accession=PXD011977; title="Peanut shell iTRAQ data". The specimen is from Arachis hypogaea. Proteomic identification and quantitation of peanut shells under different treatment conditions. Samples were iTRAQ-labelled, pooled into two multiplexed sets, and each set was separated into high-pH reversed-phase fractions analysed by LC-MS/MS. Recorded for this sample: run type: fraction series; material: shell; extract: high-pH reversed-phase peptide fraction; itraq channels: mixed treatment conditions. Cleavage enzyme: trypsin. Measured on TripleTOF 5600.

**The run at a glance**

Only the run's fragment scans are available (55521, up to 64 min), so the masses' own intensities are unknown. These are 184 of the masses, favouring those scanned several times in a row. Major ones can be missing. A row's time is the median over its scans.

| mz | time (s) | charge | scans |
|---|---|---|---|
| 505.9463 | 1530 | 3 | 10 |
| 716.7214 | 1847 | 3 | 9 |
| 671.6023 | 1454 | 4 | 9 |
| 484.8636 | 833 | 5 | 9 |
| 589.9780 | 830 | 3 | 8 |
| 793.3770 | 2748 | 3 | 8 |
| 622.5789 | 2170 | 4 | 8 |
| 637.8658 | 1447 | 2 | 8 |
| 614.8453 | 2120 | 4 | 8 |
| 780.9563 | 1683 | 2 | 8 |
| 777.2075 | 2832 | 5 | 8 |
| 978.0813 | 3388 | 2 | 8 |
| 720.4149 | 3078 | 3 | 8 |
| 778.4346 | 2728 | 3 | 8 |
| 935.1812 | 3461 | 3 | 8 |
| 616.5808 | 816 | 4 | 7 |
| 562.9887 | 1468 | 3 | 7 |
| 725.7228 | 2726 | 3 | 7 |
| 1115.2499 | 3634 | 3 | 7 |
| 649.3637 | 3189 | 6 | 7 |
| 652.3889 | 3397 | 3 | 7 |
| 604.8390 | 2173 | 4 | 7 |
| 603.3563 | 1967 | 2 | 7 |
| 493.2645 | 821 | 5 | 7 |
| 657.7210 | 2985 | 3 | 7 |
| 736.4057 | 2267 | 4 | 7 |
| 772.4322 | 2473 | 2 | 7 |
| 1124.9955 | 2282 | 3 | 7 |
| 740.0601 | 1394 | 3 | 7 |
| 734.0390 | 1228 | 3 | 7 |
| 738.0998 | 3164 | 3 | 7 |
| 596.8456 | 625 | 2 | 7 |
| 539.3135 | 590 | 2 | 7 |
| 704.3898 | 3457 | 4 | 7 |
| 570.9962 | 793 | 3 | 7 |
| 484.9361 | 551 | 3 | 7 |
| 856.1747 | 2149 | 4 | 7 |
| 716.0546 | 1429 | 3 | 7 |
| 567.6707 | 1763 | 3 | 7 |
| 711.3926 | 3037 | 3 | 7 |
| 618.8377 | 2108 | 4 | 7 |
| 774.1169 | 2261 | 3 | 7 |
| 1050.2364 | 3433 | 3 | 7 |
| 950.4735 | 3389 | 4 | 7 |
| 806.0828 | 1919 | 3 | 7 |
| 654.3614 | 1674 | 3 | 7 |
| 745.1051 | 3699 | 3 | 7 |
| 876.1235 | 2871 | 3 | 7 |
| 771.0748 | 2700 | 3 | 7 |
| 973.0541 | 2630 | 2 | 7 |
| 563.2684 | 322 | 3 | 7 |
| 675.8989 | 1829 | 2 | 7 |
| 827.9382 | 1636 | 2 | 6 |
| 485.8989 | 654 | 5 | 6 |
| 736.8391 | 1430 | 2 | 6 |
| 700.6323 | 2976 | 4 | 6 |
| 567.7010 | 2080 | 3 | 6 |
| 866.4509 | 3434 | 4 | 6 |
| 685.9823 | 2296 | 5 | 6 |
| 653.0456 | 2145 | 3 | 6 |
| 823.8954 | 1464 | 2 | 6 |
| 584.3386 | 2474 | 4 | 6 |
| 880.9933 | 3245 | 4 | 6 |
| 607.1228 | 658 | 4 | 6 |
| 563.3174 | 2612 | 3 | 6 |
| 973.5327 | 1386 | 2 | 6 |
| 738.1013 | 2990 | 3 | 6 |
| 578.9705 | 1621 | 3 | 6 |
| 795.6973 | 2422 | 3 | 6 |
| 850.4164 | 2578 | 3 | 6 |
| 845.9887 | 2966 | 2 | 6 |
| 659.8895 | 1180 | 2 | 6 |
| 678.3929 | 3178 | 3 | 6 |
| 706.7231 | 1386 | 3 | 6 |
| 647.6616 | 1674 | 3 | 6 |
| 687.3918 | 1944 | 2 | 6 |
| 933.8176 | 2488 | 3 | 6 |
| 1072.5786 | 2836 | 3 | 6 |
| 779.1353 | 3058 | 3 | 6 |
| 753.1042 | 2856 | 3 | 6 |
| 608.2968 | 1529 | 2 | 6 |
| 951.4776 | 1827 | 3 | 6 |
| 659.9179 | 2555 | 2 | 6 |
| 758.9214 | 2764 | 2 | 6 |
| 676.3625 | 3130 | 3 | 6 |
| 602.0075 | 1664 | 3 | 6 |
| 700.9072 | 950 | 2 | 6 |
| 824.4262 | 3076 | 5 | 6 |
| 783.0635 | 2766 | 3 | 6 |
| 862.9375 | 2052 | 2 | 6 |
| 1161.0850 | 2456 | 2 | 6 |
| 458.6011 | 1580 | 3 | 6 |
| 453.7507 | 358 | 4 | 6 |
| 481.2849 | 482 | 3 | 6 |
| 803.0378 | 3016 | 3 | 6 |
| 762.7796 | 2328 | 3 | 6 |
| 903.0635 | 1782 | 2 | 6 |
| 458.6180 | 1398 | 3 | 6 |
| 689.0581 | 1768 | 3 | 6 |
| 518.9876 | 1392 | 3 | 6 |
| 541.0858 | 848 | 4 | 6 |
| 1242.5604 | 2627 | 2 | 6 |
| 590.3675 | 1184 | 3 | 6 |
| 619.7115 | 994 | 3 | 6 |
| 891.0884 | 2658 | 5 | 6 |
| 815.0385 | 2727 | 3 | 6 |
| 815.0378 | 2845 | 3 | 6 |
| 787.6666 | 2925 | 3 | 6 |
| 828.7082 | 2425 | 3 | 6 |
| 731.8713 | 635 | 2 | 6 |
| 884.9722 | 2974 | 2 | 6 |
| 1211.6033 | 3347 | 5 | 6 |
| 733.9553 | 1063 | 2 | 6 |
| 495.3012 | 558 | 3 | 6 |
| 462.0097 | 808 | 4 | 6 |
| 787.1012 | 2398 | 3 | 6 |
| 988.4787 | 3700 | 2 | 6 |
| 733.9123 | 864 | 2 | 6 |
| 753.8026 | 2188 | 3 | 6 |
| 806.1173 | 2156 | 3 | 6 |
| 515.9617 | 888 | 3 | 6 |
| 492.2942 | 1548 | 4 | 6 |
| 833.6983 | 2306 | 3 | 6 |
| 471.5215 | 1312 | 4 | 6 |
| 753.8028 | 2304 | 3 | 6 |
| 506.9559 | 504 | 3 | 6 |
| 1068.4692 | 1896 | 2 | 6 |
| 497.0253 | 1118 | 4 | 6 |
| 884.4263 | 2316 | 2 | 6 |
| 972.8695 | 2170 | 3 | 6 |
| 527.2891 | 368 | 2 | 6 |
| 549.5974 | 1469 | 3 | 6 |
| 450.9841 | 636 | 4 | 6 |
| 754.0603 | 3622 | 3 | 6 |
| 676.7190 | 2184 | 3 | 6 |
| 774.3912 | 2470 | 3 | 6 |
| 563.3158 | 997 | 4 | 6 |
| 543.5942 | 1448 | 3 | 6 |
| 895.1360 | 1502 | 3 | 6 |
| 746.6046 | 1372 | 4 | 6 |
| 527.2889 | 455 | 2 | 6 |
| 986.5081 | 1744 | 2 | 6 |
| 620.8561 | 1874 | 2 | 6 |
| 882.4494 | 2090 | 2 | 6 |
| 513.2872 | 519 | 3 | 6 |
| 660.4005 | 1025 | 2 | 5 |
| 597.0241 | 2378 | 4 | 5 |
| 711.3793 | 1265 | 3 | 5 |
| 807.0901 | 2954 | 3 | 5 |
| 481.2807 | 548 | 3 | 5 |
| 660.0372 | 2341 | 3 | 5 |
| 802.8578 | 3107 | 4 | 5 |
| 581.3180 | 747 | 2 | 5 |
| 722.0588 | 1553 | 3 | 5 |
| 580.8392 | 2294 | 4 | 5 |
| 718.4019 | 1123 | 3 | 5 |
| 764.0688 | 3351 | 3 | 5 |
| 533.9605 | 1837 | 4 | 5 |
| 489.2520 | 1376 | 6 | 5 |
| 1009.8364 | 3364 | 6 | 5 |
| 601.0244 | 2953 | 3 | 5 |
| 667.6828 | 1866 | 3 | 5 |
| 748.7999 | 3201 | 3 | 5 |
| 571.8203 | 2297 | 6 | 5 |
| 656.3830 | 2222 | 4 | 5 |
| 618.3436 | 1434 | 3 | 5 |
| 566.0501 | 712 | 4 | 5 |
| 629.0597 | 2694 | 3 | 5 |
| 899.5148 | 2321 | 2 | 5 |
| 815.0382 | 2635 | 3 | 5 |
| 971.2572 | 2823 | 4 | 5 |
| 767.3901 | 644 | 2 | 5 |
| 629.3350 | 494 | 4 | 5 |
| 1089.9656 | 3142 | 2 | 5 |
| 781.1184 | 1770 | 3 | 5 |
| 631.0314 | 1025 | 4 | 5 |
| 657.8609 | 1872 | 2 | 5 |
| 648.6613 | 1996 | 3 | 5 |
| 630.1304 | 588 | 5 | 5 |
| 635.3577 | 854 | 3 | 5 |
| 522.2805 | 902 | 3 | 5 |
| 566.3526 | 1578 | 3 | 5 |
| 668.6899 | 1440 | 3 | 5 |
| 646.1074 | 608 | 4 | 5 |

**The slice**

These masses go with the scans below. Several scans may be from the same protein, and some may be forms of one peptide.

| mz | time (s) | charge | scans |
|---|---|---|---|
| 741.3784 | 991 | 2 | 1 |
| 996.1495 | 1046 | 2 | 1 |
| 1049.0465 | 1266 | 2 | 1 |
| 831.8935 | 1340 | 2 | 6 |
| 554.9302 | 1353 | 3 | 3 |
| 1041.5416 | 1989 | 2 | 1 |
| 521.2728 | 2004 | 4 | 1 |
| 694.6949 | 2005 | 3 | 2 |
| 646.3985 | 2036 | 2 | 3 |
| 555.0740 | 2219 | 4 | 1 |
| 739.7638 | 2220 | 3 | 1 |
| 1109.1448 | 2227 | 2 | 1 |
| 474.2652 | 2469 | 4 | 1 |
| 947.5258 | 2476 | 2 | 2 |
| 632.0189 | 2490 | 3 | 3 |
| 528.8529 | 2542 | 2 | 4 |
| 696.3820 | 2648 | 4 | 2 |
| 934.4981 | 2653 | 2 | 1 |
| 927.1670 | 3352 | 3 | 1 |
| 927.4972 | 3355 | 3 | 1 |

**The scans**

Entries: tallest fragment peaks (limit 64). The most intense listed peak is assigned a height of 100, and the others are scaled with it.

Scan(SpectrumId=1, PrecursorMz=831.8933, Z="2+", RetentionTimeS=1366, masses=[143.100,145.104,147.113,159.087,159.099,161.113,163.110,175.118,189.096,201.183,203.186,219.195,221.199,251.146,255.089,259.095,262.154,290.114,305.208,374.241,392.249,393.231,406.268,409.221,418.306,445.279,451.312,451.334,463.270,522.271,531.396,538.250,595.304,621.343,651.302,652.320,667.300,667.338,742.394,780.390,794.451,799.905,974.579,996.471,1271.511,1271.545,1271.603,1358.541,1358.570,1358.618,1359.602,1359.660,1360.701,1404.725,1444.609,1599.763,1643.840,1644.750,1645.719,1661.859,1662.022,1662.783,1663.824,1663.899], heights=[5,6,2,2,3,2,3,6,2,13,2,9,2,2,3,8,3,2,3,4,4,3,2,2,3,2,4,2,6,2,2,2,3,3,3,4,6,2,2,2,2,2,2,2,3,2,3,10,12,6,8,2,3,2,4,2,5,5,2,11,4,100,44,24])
Peaks accounted for:
y(1) +R: 175.118
y(2) +S: 262.154
y(3) +F: 409.221
y(5) +EE: 667.300
y(10): 1271.545
b(1) +[+304.2054]-S: 392.249
b(4) +AWM: 780.390
b(6) +TD: 996.471
b(2)-H2O: 445.279
p: 1662.783
Suggested sequence: [+304.2054]-SAWMTDEEFSR, high
From: Lipoxygenase (Ahy_B08g094358, A0A444Y8X9)

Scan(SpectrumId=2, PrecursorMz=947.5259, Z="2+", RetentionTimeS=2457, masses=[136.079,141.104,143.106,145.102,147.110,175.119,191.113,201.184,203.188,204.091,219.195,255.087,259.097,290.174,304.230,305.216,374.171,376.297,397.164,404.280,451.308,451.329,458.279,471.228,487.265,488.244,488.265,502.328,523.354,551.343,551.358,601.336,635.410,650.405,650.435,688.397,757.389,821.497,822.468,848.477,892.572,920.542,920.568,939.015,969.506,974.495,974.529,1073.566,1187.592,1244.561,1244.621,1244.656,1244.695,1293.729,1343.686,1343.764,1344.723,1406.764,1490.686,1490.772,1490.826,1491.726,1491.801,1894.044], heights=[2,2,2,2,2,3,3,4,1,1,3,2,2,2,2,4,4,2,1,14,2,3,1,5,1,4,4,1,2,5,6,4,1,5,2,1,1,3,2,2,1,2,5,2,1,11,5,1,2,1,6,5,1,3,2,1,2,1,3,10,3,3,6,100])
Peaks accounted for:
y(1) +R: 175.119
y(4) +PSE: 488.244
y(5) +I: 601.336
y(8) +PFE: 974.495
y(9) +V: 1073.566
y(10) +N: 1187.592
y(11) +G: 1244.621
y(12) +V: 1343.686
y(13) +F: 1490.772
b(1) +[+304.2054]-V: 404.280
b(2) +F: 551.343
b(3) +V: 650.405
b(5) +GN: 821.497
b(6) +V: 920.542
b(9) +PFE: 1293.729
y(3)-NH3: 374.171
y(4)-NH3: 471.228
a(2): 523.354
p-NH3++: 939.015
Suggested sequence: [+304.2054]-VFVGNVPFEIPSER, very high
From: RRM domain-containing protein (Ahy_B03g063115, A0A444ZWB2)

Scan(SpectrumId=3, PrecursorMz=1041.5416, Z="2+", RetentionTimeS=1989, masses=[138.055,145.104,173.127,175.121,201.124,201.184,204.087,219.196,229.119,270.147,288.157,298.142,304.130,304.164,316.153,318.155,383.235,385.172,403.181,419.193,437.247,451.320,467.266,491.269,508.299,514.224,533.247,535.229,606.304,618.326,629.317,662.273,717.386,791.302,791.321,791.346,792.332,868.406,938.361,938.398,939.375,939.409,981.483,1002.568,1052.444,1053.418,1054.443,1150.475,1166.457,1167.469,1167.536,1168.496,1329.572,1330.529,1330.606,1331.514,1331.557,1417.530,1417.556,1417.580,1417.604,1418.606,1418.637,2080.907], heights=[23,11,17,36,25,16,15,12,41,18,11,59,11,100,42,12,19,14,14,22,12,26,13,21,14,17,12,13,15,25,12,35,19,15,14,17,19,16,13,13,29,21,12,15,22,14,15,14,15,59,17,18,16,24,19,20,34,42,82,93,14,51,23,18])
Peaks accounted for:
y(1) +K[+304.2054]: 451.320
b(2) +[+304.2054]-AN[+0.9840]: 491.269
b(3) +D: 606.304
b(5) +FD: 868.406
b(6) +L: 981.483
Suggested sequence: [+304.2054]-AN[+0.9840]DFDLMYEQVK[+304.2054], very low
From: Phosphoribulokinase (Ahy_Scaffold1g107368, A0A444WVJ5), if the peptide is right

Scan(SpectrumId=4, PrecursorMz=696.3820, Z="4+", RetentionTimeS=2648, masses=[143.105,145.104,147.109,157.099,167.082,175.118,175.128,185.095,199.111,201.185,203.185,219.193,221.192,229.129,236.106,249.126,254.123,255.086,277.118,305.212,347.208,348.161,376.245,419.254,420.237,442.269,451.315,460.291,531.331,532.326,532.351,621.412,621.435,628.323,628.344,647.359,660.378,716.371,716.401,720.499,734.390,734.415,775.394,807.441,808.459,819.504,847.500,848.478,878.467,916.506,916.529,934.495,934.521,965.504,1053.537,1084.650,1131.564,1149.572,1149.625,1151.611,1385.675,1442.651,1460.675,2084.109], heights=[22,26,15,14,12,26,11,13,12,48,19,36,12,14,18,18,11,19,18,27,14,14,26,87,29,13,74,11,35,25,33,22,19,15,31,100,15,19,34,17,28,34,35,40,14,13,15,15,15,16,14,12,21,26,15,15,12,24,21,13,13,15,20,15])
Peaks accounted for:
y(1) +K[+304.2054]: 451.315
y(3) +GL: 621.435
y(4) +V: 720.499
b(1) +[+304.2054]-H: 442.269
b(3) +AD: 628.344
b(4) +F: 775.394
b(12): 1460.675
b(12)-H2O: 1442.651
cleaved tag: 305.212
Suggested sequence: [+304.2054]-HADFPGSNN[+0.9840]GTGLFQTIVGLK[+304.2054], low; else [+304.2054]-HADFPGSN[+0.9840]NGTGLFQTIVGLK[+304.2054], very low
From: Phosphoribulokinase (Ahy_Scaffold1g107368, A0A444WVJ5), if the peptide is right

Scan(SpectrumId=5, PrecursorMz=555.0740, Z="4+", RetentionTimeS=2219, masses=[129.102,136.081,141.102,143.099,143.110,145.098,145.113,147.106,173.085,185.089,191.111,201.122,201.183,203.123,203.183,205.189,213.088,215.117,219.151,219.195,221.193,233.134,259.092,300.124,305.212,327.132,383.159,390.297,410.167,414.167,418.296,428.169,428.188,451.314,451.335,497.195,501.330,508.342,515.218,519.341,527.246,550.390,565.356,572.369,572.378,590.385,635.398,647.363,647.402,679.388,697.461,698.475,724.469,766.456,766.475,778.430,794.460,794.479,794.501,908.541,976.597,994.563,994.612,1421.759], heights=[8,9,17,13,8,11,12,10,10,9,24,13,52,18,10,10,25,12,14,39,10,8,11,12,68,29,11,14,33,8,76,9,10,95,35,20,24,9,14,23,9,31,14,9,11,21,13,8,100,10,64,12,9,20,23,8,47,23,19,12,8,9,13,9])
Peaks accounted for:
y(1) +K[+304.2054]: 451.314
y(2) +V: 550.390
y(3) +F: 697.461
b(1) +[+304.2054]-I: 418.296
b(2) +T: 519.341
b(3) +A: 590.385
b(4) +G: 647.402
b(5) +F: 794.479
b(11): 1421.759
y(9)-NH3++: 647.363
b(2)-H2O: 501.330
b(3)-H2O: 572.369
a(1): 390.297
a(5): 766.475
internal PDN: 327.132
internal PDNTV: 527.246
cleaved tag: 305.212
Suggested sequence: [+304.2054]-ITAGFISPDNTVFVK[+304.2054], very high
From: Germin-like protein (Ahy_B09g095763, A0A444XH70)

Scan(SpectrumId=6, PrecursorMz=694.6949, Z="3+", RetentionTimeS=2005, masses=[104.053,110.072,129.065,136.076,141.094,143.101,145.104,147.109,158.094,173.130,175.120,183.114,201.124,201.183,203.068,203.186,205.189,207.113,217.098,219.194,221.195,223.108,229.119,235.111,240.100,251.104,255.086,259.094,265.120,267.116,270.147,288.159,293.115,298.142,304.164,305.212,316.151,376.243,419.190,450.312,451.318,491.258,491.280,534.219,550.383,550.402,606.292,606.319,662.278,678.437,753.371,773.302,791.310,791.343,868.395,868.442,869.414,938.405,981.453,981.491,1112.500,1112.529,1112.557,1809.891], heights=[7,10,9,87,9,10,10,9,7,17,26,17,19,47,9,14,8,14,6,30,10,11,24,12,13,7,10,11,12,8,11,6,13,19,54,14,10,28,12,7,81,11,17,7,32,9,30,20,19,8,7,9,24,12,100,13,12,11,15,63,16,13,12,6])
Peaks accounted for:
y(1) +K[+304.2054]: 451.318
y(2) +V: 550.383
y(3) +Q: 678.437
b(1) +[+304.2054]-A: 376.243
b(2) +N[+0.9840]: 491.280
b(3) +D: 606.292
b(4) +F: 753.371
b(5) +D: 868.395
b(6) +L: 981.491
b(7) +M: 1112.529
Imm-M: 104.053
Imm-Y: 136.076
cleaved tag: 305.212
Suggested sequence: [+304.2054]-AN[+0.9840]DFDLMYEQVK[+304.2054], very high
From: Phosphoribulokinase (Ahy_Scaffold1g107368, A0A444WVJ5)

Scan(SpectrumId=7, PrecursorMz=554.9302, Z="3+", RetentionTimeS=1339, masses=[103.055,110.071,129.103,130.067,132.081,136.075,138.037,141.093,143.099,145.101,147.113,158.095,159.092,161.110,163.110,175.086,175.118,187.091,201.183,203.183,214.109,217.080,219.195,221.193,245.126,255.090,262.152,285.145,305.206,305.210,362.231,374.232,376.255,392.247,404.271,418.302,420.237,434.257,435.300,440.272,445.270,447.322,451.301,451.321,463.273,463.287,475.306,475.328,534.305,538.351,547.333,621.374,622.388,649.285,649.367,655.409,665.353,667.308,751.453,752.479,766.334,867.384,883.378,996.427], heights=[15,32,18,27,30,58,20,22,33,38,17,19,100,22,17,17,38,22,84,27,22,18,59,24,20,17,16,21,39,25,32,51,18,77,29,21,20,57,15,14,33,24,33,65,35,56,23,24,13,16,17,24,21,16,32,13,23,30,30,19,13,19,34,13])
The same neutral mass as scan 1, in a different charge state and at about the same time. Recurring here: scan 1's b(1), y(1), y(2) and y(5).
Peaks accounted for:
y(1) +R: 175.118
y(2) +S: 262.152
y(5) +EEF: 667.308
y(7) +TD: 883.378
b(1) +[+304.2054]-S: 392.247
b(2) +A: 463.287
b(3) +W: 649.367
y(1)-NH3: 158.095
y(2)-NH3: 245.126
y(5)-H2O: 649.285
y(8)-H2O: 996.427
b(2)-H2O: 445.270
a(3): 621.374
Imm-W: 159.092
Suggested sequence: [+304.2054]-SAWMTDEEFSR, very high
From: Lipoxygenase (Ahy_B08g094358, A0A444Y8X9)

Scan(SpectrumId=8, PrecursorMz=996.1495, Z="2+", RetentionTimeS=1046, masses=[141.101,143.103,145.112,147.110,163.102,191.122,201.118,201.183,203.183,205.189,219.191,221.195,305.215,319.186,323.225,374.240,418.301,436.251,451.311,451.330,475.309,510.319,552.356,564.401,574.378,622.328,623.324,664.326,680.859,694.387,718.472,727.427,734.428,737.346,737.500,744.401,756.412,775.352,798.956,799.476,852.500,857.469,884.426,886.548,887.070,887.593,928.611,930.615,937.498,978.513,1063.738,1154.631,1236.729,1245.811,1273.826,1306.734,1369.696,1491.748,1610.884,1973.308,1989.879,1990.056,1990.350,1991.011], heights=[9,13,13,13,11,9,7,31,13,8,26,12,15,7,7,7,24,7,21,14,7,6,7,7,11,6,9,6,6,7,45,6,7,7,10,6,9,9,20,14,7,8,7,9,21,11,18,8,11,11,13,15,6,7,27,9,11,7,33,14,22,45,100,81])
Peaks accounted for:
y(1) +K[+304.2054]: 451.311
y(2) +I: 564.401
y(4) +PG: 718.472
y(6) +PI: 928.611
b(1) +[+304.2054]-L: 418.301
b(2) +G: 475.309
b(3) +V: 574.378
b(7): 1273.826
Suggested sequence: [+304.2054]-LGVGK[+304.2054]PIPGIK[+304.2054], moderate
From: DUF7705 domain-containing protein (Ahy_B06g080789, A0A444YJ11), if the peptide is right

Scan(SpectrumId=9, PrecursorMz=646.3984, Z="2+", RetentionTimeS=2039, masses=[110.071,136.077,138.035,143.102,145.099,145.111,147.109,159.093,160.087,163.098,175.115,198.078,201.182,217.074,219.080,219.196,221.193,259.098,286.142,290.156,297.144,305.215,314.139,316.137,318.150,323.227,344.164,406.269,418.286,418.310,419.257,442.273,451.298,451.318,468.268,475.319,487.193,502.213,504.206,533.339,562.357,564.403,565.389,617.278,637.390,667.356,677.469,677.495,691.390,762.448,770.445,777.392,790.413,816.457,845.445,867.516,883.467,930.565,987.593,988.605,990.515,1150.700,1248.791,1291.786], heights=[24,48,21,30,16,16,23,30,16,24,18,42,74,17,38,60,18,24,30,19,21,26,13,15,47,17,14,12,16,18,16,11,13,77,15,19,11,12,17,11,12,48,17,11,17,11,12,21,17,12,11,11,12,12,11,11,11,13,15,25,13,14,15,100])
Peaks accounted for: -
Suggested sequence: unidentified

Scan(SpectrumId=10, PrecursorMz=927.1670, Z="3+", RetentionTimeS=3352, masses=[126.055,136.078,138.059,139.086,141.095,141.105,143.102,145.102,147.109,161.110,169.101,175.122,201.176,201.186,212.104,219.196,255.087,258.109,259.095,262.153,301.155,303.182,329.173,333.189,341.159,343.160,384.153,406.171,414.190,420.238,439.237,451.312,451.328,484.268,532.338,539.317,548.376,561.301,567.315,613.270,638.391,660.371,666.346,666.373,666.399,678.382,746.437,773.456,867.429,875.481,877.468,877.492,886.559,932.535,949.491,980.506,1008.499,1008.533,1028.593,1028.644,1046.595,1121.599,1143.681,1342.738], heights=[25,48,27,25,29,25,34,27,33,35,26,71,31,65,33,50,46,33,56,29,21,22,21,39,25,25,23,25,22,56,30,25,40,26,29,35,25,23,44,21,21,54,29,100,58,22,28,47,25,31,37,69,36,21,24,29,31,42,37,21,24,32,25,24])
Peaks accounted for:
y(1) +R: 175.122
y(2) +S: 262.153
y(3) +A: 333.189
y(5) +ID: 561.301
y(6) +V: 660.371
y(7) +L: 773.456
y(10) +AAI: 1028.593
y(13) +QAD: 1342.738
b(1) +[+304.2054]-D: 420.238
b(2) +F: 567.315
b(3) +V: 666.373
b(5) +PN: 877.468
b(6) +M: 1008.499
b(7) +I: 1121.599
a(2): 539.317
a(3): 638.391
internal ADA: 258.109
Suggested sequence: [+304.2054]-DFVPNMISGATQADAAILVIDASR, very high
From: Tr-type G domain-containing protein (Ahy_B03g061659, A0A444ZRF7)

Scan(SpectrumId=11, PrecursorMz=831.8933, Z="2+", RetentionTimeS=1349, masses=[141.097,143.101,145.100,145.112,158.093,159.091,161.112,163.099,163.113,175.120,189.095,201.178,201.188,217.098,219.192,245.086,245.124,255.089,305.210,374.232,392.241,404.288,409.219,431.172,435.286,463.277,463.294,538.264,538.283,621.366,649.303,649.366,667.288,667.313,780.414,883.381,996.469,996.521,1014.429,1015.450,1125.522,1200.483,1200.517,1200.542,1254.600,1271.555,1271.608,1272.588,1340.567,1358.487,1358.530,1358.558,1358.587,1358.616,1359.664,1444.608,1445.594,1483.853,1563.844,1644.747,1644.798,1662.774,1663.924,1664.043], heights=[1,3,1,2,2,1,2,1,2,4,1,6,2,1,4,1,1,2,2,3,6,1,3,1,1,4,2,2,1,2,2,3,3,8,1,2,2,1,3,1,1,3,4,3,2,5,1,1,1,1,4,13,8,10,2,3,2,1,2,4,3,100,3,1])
Same precursor as scan 1 and at about the same time. Shared peaks include scan 1's b(1), b(6), y(1), y(3), y(5) and y(10).
Peaks accounted for:
y(1) +R: 175.120
y(3) +FS: 409.219
y(4) +E: 538.264
y(5) +E: 667.313
y(7) +TD: 883.381
y(8) +M: 1014.429
y(9) +W: 1200.483
y(10) +A: 1271.555
b(1) +[+304.2054]-S: 392.241
b(2) +A: 463.277
b(3) +W: 649.366
b(4) +M: 780.414
b(6) +TD: 996.469
b(7) +E: 1125.522
y(1)-NH3: 158.093
y(2)-NH3: 245.124
y(5)-H2O: 649.303
a(2): 435.286
a(3): 621.366
p: 1662.774
Imm-W: 159.091
Suggested sequence: [+304.2054]-SAWMTDEEFSR, very high
From: Lipoxygenase (Ahy_B08g094358, A0A444Y8X9)

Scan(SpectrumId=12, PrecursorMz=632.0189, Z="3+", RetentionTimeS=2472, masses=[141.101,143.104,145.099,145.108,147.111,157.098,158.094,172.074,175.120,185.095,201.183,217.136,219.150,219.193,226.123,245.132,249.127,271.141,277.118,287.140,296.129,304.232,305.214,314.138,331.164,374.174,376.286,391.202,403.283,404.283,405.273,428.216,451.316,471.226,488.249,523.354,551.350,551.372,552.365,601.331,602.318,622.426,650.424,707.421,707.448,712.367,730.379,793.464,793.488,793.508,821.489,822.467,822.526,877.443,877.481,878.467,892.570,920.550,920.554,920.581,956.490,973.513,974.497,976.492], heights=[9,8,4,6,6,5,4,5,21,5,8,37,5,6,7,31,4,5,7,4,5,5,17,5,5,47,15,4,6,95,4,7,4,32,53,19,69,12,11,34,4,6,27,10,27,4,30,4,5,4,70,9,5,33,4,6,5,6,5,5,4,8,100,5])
The same neutral mass as scan 2, at another charge and at about the same time. Shared peaks include that scan's b(1), b(2), b(5), b(6), y(1), y(4), y(5) and y(8).
Peaks accounted for:
y(1) +R: 175.120
y(3) +SE: 391.202
y(4) +P: 488.249
y(5) +I: 601.331
y(6) +E: 730.379
y(7) +F: 877.443
y(8) +P: 974.497
b(1) +[+304.2054]-V: 404.283
b(2) +F: 551.350
b(3) +V: 650.424
b(4) +G: 707.448
b(5) +N: 821.489
b(6) +V: 920.550
y(1)-NH3: 158.094
y(2)-NH3: 287.140
y(3)-NH3: 374.174
y(4)-NH3: 471.226
y(6)-H2O: 712.367
y(8)-H2O: 956.490
a(1): 376.286
a(2): 523.354
a(3): 622.426
a(5): 793.488
internal VG: 157.098
internal GN: 172.074
internal PS: 185.095
internal PF-CO: 217.136
internal PF: 245.132
internal VGN: 271.141
internal FE: 277.118
internal PSE: 314.138
cleaved tag: 305.214
Suggested sequence: [+304.2054]-VFVGNVPFEIPSER, very high
From: RRM domain-containing protein (Ahy_B03g063115, A0A444ZWB2)

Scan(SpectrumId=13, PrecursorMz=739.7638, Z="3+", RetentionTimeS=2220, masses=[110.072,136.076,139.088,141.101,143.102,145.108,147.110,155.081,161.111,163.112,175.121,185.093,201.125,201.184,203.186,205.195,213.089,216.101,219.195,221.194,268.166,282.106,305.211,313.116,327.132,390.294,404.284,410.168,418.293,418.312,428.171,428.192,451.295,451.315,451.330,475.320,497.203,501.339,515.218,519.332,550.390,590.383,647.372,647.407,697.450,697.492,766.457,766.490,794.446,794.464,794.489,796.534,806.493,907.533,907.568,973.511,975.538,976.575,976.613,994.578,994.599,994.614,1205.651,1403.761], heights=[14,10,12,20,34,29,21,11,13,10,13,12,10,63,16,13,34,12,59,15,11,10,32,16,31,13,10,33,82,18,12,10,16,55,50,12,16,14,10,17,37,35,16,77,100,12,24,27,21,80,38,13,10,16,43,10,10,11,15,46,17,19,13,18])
The same neutral mass as scan 5, at another charge and at about the same time. Recurring here: that scan's b(1), b(3), b(4), b(5), y(1), y(2) and y(3).
Peaks accounted for:
y(1) +K[+304.2054]: 451.315
y(2) +V: 550.390
y(3) +F: 697.450
y(4) +V: 796.534
b(1) +[+304.2054]-I: 418.293
b(3) +TA: 590.383
b(4) +G: 647.407
b(5) +F: 794.464
b(6) +I: 907.568
b(7) +S: 994.578
b(2)-H2O: 501.339
b(7)-H2O: 976.575
b(11)-H2O: 1403.761
a(1): 390.294
internal PDN: 327.132
cleaved tag: 305.211
Suggested sequence: [+304.2054]-ITAGFISPDNTVFVK[+304.2054], very high
From: Germin-like protein (Ahy_B09g095763, A0A444XH70)

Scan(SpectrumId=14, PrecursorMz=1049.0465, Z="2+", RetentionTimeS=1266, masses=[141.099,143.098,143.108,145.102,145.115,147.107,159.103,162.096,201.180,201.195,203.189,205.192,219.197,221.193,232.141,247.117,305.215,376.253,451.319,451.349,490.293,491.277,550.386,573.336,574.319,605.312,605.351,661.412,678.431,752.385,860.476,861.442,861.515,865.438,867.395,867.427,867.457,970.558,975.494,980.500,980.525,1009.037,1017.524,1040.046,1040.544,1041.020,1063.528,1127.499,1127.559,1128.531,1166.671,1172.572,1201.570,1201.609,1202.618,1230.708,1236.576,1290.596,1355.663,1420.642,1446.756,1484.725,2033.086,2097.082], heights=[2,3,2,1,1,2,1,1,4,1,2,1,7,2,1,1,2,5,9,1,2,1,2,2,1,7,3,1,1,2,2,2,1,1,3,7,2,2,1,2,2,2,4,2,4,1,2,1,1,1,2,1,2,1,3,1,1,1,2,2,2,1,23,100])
Against scan 6, the neutral mass is about 15.02 Da heavier. Shared peaks include scan 6's b(1), y(1) and y(2).
Peaks accounted for:
y(1) +K[+304.2054]: 451.319
y(2) +V: 550.386
y(5) +YEQ: 970.558
b(1) +[+304.2054]-A: 376.253
b(2) +N: 490.293
b(3) +D: 605.312
b(4) +F: 752.385
b(5) +D: 867.427
b(6) +L: 980.500
b(8) +M[+15.9949]Y: 1290.596
y(3)-NH3: 661.412
y(7)-CH4SO: 1166.671
p-H2O++: 1040.046
p-NH3++: 1040.544
p: 2097.082
cleaved tag: 305.215
Suggested sequence: [+304.2054]-ANDFDLM[+15.9949]YEQVK[+304.2054], very high
From: Phosphoribulokinase (Ahy_Scaffold1g107368, A0A444WVJ5)

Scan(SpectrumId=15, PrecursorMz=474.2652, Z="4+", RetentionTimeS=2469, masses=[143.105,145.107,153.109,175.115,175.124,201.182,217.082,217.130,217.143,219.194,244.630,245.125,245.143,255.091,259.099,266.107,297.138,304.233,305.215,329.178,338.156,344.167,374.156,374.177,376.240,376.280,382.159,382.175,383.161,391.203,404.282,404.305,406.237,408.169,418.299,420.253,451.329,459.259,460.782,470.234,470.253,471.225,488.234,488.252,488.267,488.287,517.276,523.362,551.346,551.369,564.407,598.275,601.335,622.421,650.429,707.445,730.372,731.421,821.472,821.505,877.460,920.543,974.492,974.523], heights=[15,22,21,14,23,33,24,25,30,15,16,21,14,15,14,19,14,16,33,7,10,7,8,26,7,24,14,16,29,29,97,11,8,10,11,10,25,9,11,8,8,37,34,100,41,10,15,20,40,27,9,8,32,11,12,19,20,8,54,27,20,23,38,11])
The same neutral mass as scan 12, in a different charge state and at about the same time. The peaks in common include scan 12's b(3), b(4), b(5), b(6), y(4), y(5), y(6) and y(8).
Peaks accounted for:
y(4): 488.252
y(4)++: 244.630
y(5) +I: 601.335
y(6) +E: 730.372
y(8) +PF: 974.492
b(1) +[+304.2054]-V: 404.282
b(2) +F: 551.346
b(3) +V: 650.429
b(4) +G: 707.445
b(5) +N: 821.472
b(6) +V: 920.543
y(4)-H2O: 470.234
y(4)-NH3: 471.225
a(1): 376.280
a(2): 523.362
a(3): 622.421
cleaved tag: 305.215
Suggested sequence: [+304.2054]-VFVGNVPFEIPSER, very high
From: RRM domain-containing protein (Ahy_B03g063115, A0A444ZWB2)

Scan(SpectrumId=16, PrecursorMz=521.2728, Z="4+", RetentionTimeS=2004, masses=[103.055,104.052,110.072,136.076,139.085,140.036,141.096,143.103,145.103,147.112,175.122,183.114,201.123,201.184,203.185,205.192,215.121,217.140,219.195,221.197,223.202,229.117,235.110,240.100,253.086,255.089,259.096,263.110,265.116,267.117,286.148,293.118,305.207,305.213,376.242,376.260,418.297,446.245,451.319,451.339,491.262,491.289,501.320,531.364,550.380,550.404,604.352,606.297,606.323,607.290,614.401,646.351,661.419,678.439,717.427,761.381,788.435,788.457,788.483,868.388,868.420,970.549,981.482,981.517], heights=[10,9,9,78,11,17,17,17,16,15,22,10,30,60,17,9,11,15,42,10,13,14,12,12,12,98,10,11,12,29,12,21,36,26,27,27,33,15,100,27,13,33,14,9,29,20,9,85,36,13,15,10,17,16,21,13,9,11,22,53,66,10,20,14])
The same neutral mass as scan 6, in a different charge state and at about the same time. Recurring here: scan 6's b(1), b(3), b(5), b(6), y(1), y(2) and y(3).
Peaks accounted for:
y(1) +K[+304.2054]: 451.319
y(2) +V: 550.380
y(3) +Q: 678.439
y(5) +YE: 970.549
b(1) +[+304.2054]-A: 376.242
b(3) +N[+0.9840]D: 606.297
b(5) +FD: 868.388
b(6) +L: 981.482
y(3)-NH3: 661.419
Imm-M: 104.052
Imm-Y: 136.076
cleaved tag: 305.207
Suggested sequence: [+304.2054]-AN[+0.9840]DFDLMYEQVK[+304.2054], very high
From: Phosphoribulokinase (Ahy_Scaffold1g107368, A0A444WVJ5)

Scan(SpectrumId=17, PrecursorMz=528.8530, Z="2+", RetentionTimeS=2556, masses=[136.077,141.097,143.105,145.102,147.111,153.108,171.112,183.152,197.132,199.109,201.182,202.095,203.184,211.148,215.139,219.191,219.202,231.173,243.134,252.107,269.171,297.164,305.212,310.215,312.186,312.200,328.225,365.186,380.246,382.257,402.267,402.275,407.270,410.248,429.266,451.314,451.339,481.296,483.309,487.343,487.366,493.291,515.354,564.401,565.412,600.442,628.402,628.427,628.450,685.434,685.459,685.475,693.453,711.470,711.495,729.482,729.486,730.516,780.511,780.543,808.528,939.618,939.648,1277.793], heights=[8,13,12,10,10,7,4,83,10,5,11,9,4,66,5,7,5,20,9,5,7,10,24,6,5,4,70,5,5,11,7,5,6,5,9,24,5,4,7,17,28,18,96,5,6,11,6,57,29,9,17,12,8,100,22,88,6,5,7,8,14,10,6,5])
Peaks accounted for:
y(2) +LV: 231.173
y(3) +P: 328.225
y(4) +T: 429.266
b(1) +[+304.2054]-P: 402.267
b(2) +L: 515.354
b(3) +L: 628.427
b(4) +T: 729.482
b(6) +PL: 939.618
y(3)-H2O: 310.215
b(4)-H2O: 711.470
b(5)-H2O: 808.528
a(3): 600.442
internal TP-CO: 171.112
internal TP: 199.109
internal LT: 215.139
cleaved tag: 305.212
Suggested sequence: [+304.2054]-PLLTPLV, very high
From: glyoxylate reductase (NADP(+)) (Ahy_B09g094879, A0A444XCB6)

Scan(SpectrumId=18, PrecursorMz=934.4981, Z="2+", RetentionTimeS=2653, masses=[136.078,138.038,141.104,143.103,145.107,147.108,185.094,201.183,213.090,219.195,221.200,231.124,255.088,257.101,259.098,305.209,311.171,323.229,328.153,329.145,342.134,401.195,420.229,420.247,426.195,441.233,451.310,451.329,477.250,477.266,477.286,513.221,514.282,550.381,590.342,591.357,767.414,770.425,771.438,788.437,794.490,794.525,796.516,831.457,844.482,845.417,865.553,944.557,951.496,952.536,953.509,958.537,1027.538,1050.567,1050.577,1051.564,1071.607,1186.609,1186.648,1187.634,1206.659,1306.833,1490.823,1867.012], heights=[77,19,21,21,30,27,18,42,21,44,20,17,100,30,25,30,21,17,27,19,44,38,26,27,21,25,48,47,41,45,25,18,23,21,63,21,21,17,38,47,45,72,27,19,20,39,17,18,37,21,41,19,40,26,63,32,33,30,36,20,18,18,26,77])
Peaks accounted for: -
Suggested sequence: no peptide assigned

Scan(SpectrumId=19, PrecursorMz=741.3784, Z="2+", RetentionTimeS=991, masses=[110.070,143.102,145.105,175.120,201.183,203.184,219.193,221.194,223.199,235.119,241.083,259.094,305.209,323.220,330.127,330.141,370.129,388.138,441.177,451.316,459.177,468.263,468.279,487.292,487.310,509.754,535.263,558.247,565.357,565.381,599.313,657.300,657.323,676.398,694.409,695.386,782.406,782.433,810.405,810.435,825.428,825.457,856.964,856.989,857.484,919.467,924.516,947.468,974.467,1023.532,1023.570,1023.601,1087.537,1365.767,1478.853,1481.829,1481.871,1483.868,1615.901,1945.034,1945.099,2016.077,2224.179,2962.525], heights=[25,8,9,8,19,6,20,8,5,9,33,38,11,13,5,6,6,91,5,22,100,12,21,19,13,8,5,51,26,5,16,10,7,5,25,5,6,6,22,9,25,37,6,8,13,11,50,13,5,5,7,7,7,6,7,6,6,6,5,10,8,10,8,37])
Peaks accounted for:
y(1) +K[+304.2054]: 451.316
y(2) +N: 565.357
y(3) +E: 694.409
y(4) +M: 825.457
y(5) +V: 924.516
y(6) +V: 1023.570
b(2) +[+42.0106]-SE: 259.094
b(3) +E: 388.138
b(4) +A: 459.177
b(5) +V: 558.247
b(6) +V: 657.300
y(3)-H2O: 676.398
b(2)-H2O: 241.083
b(3)-H2O: 370.129
Suggested sequence: [+42.0106]-SEEAVVMENK[+304.2054], very high
From: Enoyl reductase (ER) domain-containing protein (Ahy_A04g017086, A0A445D9V6)

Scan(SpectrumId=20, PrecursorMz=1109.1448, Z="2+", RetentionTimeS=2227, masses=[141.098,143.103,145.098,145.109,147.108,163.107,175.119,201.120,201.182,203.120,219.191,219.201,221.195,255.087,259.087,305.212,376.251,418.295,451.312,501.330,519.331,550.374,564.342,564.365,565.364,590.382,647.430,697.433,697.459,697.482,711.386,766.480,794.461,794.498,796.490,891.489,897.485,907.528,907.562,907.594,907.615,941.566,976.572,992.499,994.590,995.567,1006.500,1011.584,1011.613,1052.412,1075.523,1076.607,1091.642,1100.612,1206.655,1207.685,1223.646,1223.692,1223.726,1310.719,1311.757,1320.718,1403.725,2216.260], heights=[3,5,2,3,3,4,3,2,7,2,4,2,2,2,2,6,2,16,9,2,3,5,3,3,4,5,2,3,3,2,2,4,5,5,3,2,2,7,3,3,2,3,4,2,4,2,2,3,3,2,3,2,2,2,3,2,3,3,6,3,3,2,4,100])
The same neutral mass as scan 13, in a different charge state and at about the same time. Shared peaks include that scan's b(1), b(3), b(5), b(6), b(7), y(1) and y(3).
Peaks accounted for:
y(1) +K[+304.2054]: 451.312
y(3) +FV: 697.459
y(6) +NTV: 1011.613
y(8) +PD: 1223.692
y(9) +S: 1310.719
b(1) +[+304.2054]-I: 418.295
b(3) +TA: 590.382
b(5) +GF: 794.461
b(6) +I: 907.562
b(7) +S: 994.590
b(8) +P: 1091.642
b(9) +D: 1206.655
b(10) +N: 1320.718
y(14)-H2O++: 891.489
b(2)-H2O: 501.330
b(7)-H2O: 976.572
b(11)-H2O: 1403.725
a(5): 766.480
p-NH3++: 1100.612
cleaved tag: 305.212
Suggested sequence: [+304.2054]-ITAGFISPDNTVFVK[+304.2054], very high
From: Germin-like protein (Ahy_B09g095763, A0A444XH70)

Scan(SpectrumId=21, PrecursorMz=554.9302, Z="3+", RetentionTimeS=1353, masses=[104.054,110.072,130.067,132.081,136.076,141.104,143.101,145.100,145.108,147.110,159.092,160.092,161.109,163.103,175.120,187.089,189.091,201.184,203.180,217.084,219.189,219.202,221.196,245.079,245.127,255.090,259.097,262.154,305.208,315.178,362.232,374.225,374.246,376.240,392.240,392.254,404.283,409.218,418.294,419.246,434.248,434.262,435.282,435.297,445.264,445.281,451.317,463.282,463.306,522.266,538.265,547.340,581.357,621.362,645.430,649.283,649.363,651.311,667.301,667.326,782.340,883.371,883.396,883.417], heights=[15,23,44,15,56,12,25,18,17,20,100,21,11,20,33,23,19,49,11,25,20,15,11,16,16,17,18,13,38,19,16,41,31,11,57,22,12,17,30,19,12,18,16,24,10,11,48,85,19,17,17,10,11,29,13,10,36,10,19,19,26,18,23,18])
The same precursor as scan 7 and at about the same time. Recurring here: that scan's b(1), b(2), b(3), y(1), y(2), y(5) and y(7).
Peaks accounted for:
y(1) +R: 175.120
y(2) +S: 262.154
y(3) +F: 409.218
y(4) +E: 538.265
y(5) +E: 667.301
y(6) +D: 782.340
y(7) +T: 883.371
b(1) +[+304.2054]-S: 392.240
b(2) +A: 463.282
b(3) +W: 649.363
y(2)-NH3: 245.127
y(5)-H2O: 649.283
b(2)-H2O: 445.264
a(2): 435.282
a(3): 621.362
Imm-M: 104.054
Imm-W: 159.092
Suggested sequence: [+304.2054]-SAWMTDEEFSR, very high
From: Lipoxygenase (Ahy_B08g094358, A0A444Y8X9)

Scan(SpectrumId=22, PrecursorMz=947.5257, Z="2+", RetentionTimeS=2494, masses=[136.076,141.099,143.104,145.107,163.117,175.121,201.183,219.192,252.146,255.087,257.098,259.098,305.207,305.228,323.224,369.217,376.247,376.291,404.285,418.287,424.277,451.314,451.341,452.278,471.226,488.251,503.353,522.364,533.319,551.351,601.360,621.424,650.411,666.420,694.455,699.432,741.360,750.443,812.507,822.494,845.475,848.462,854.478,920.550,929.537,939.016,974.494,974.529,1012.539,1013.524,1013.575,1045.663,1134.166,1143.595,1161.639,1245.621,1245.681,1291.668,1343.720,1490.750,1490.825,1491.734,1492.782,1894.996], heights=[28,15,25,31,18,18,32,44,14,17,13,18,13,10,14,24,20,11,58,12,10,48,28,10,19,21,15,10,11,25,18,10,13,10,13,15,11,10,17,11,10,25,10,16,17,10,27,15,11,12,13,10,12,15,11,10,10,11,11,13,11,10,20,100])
Same precursor as scan 2. Shared peaks include that scan's b(1), b(2), b(3), b(6), y(1), y(4), y(8) and y(13).
Peaks accounted for:
y(1) +R: 175.121
y(4) +PSE: 488.251
y(8): 974.494
y(12): 1343.720
y(13) +F: 1490.750
b(1) +[+304.2054]-V: 404.285
b(2) +F: 551.351
b(3) +V: 650.411
b(6) +GNV: 920.550
y(4)-NH3: 471.226
a(1): 376.291
p-NH3++: 939.016
Suggested sequence: [+304.2054]-VFVGNVPFEIPSER, high
From: RRM domain-containing protein (Ahy_B03g063115, A0A444ZWB2)

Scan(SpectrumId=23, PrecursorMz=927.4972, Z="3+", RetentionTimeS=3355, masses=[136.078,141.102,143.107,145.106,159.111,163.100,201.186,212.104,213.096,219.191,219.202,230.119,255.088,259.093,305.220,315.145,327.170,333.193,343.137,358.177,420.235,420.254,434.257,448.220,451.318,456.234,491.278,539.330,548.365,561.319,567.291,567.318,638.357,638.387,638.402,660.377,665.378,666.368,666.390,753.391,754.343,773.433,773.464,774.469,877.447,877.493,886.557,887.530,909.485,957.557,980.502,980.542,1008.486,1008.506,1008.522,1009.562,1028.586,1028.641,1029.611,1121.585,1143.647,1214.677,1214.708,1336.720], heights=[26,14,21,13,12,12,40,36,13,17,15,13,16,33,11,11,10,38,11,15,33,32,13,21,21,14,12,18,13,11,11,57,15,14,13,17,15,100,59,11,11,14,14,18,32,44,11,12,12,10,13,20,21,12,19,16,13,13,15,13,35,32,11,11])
Peaks accounted for:
y(3) +ASR: 333.193
y(4) +D: 448.220
y(6) +VI: 660.377
y(7) +L: 773.464
y(8) +I: 886.557
y(9) +A: 957.557
y(11) +DA: 1143.647
y(12) +A: 1214.677
b(1) +[+304.2054]-D: 420.235
b(2) +F: 567.318
b(3) +V: 666.368
b(6) +PNM: 1008.506
b(7) +I: 1121.585
b(10) +SGA: 1336.720
y(18)-H2O++: 877.493
a(3): 638.387
y(7) 13C: 774.469
Suggested sequence: [+304.2054]-DFVPNMISGATQADAAILVIDASR picked at isotope +1, very high
From: Tr-type G domain-containing protein (Ahy_B03g061659, A0A444ZRF7)

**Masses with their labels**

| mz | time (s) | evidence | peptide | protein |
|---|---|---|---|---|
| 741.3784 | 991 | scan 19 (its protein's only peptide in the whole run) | [+42.0106]-SEEAVVMENK[+304.2054] | Enoyl reductase (ER) domain-containing protein (A0A445D9V6) (rests on one peptide) |
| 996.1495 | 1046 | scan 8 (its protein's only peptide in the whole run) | [+304.2054]-LGVGK[+304.2054]PIPGIK[+304.2054] (uncertain) | DUF7705 domain-containing protein (A0A444YJ11), if the peptide is right (rests on one peptide) |
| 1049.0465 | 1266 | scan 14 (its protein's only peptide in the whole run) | [+304.2054]-ANDFDLM[+15.9949]YEQVK[+304.2054] | Phosphoribulokinase (A0A444WVJ5) (rests on one peptide) |
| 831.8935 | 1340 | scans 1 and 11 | [+304.2054]-SAWMTDEEFSR | Lipoxygenase (A0A444Y8X9) |
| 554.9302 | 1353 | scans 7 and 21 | [+304.2054]-SAWMTDEEFSR | Lipoxygenase (A0A444Y8X9) |
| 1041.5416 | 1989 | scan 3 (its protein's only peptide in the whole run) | [+304.2054]-AN[+0.9840]DFDLMYEQVK[+304.2054] (only a guess) | Phosphoribulokinase (A0A444WVJ5), if the peptide is right (rests on one peptide) |
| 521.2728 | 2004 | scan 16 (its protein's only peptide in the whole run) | [+304.2054]-AN[+0.9840]DFDLMYEQVK[+304.2054] | Phosphoribulokinase (A0A444WVJ5) (rests on one peptide) |
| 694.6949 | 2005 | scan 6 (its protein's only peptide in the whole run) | [+304.2054]-AN[+0.9840]DFDLMYEQVK[+304.2054] | Phosphoribulokinase (A0A444WVJ5) (rests on one peptide) |
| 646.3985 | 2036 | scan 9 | unknown | - |
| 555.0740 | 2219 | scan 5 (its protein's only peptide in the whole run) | [+304.2054]-ITAGFISPDNTVFVK[+304.2054] | Germin-like protein (A0A444XH70) (rests on one peptide) |
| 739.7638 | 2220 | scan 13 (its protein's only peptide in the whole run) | [+304.2054]-ITAGFISPDNTVFVK[+304.2054] | Germin-like protein (A0A444XH70) (rests on one peptide) |
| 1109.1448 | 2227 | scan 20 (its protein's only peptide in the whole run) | [+304.2054]-ITAGFISPDNTVFVK[+304.2054] | Germin-like protein (A0A444XH70) (rests on one peptide) |
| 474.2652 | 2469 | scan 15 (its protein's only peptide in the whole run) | [+304.2054]-VFVGNVPFEIPSER | RRM domain-containing protein (A0A444ZWB2) (rests on one peptide) |
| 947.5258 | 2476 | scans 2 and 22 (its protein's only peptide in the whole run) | [+304.2054]-VFVGNVPFEIPSER | RRM domain-containing protein (A0A444ZWB2) (rests on one peptide) |
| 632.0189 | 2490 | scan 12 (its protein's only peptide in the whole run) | [+304.2054]-VFVGNVPFEIPSER | RRM domain-containing protein (A0A444ZWB2) (rests on one peptide) |
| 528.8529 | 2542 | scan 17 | [+304.2054]-PLLTPLV | glyoxylate reductase (NADP(+)) (A0A444XCB6) |
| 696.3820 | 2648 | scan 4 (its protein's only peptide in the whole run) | [+304.2054]-HADFPGSNN[+0.9840]GTGLFQTIVGLK[+304.2054] (uncertain) | Phosphoribulokinase (A0A444WVJ5), if the peptide is right (rests on one peptide) |
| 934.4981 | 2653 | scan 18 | unknown | - |
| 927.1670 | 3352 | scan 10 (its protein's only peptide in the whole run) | [+304.2054]-DFVPNMISGATQADAAILVIDASR | Tr-type G domain-containing protein (A0A444ZRF7) (rests on one peptide) |
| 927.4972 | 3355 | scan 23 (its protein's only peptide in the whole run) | [+304.2054]-DFVPNMISGATQADAAILVIDASR picked at isotope +1 | Tr-type G domain-containing protein (A0A444ZRF7) (rests on one peptide) |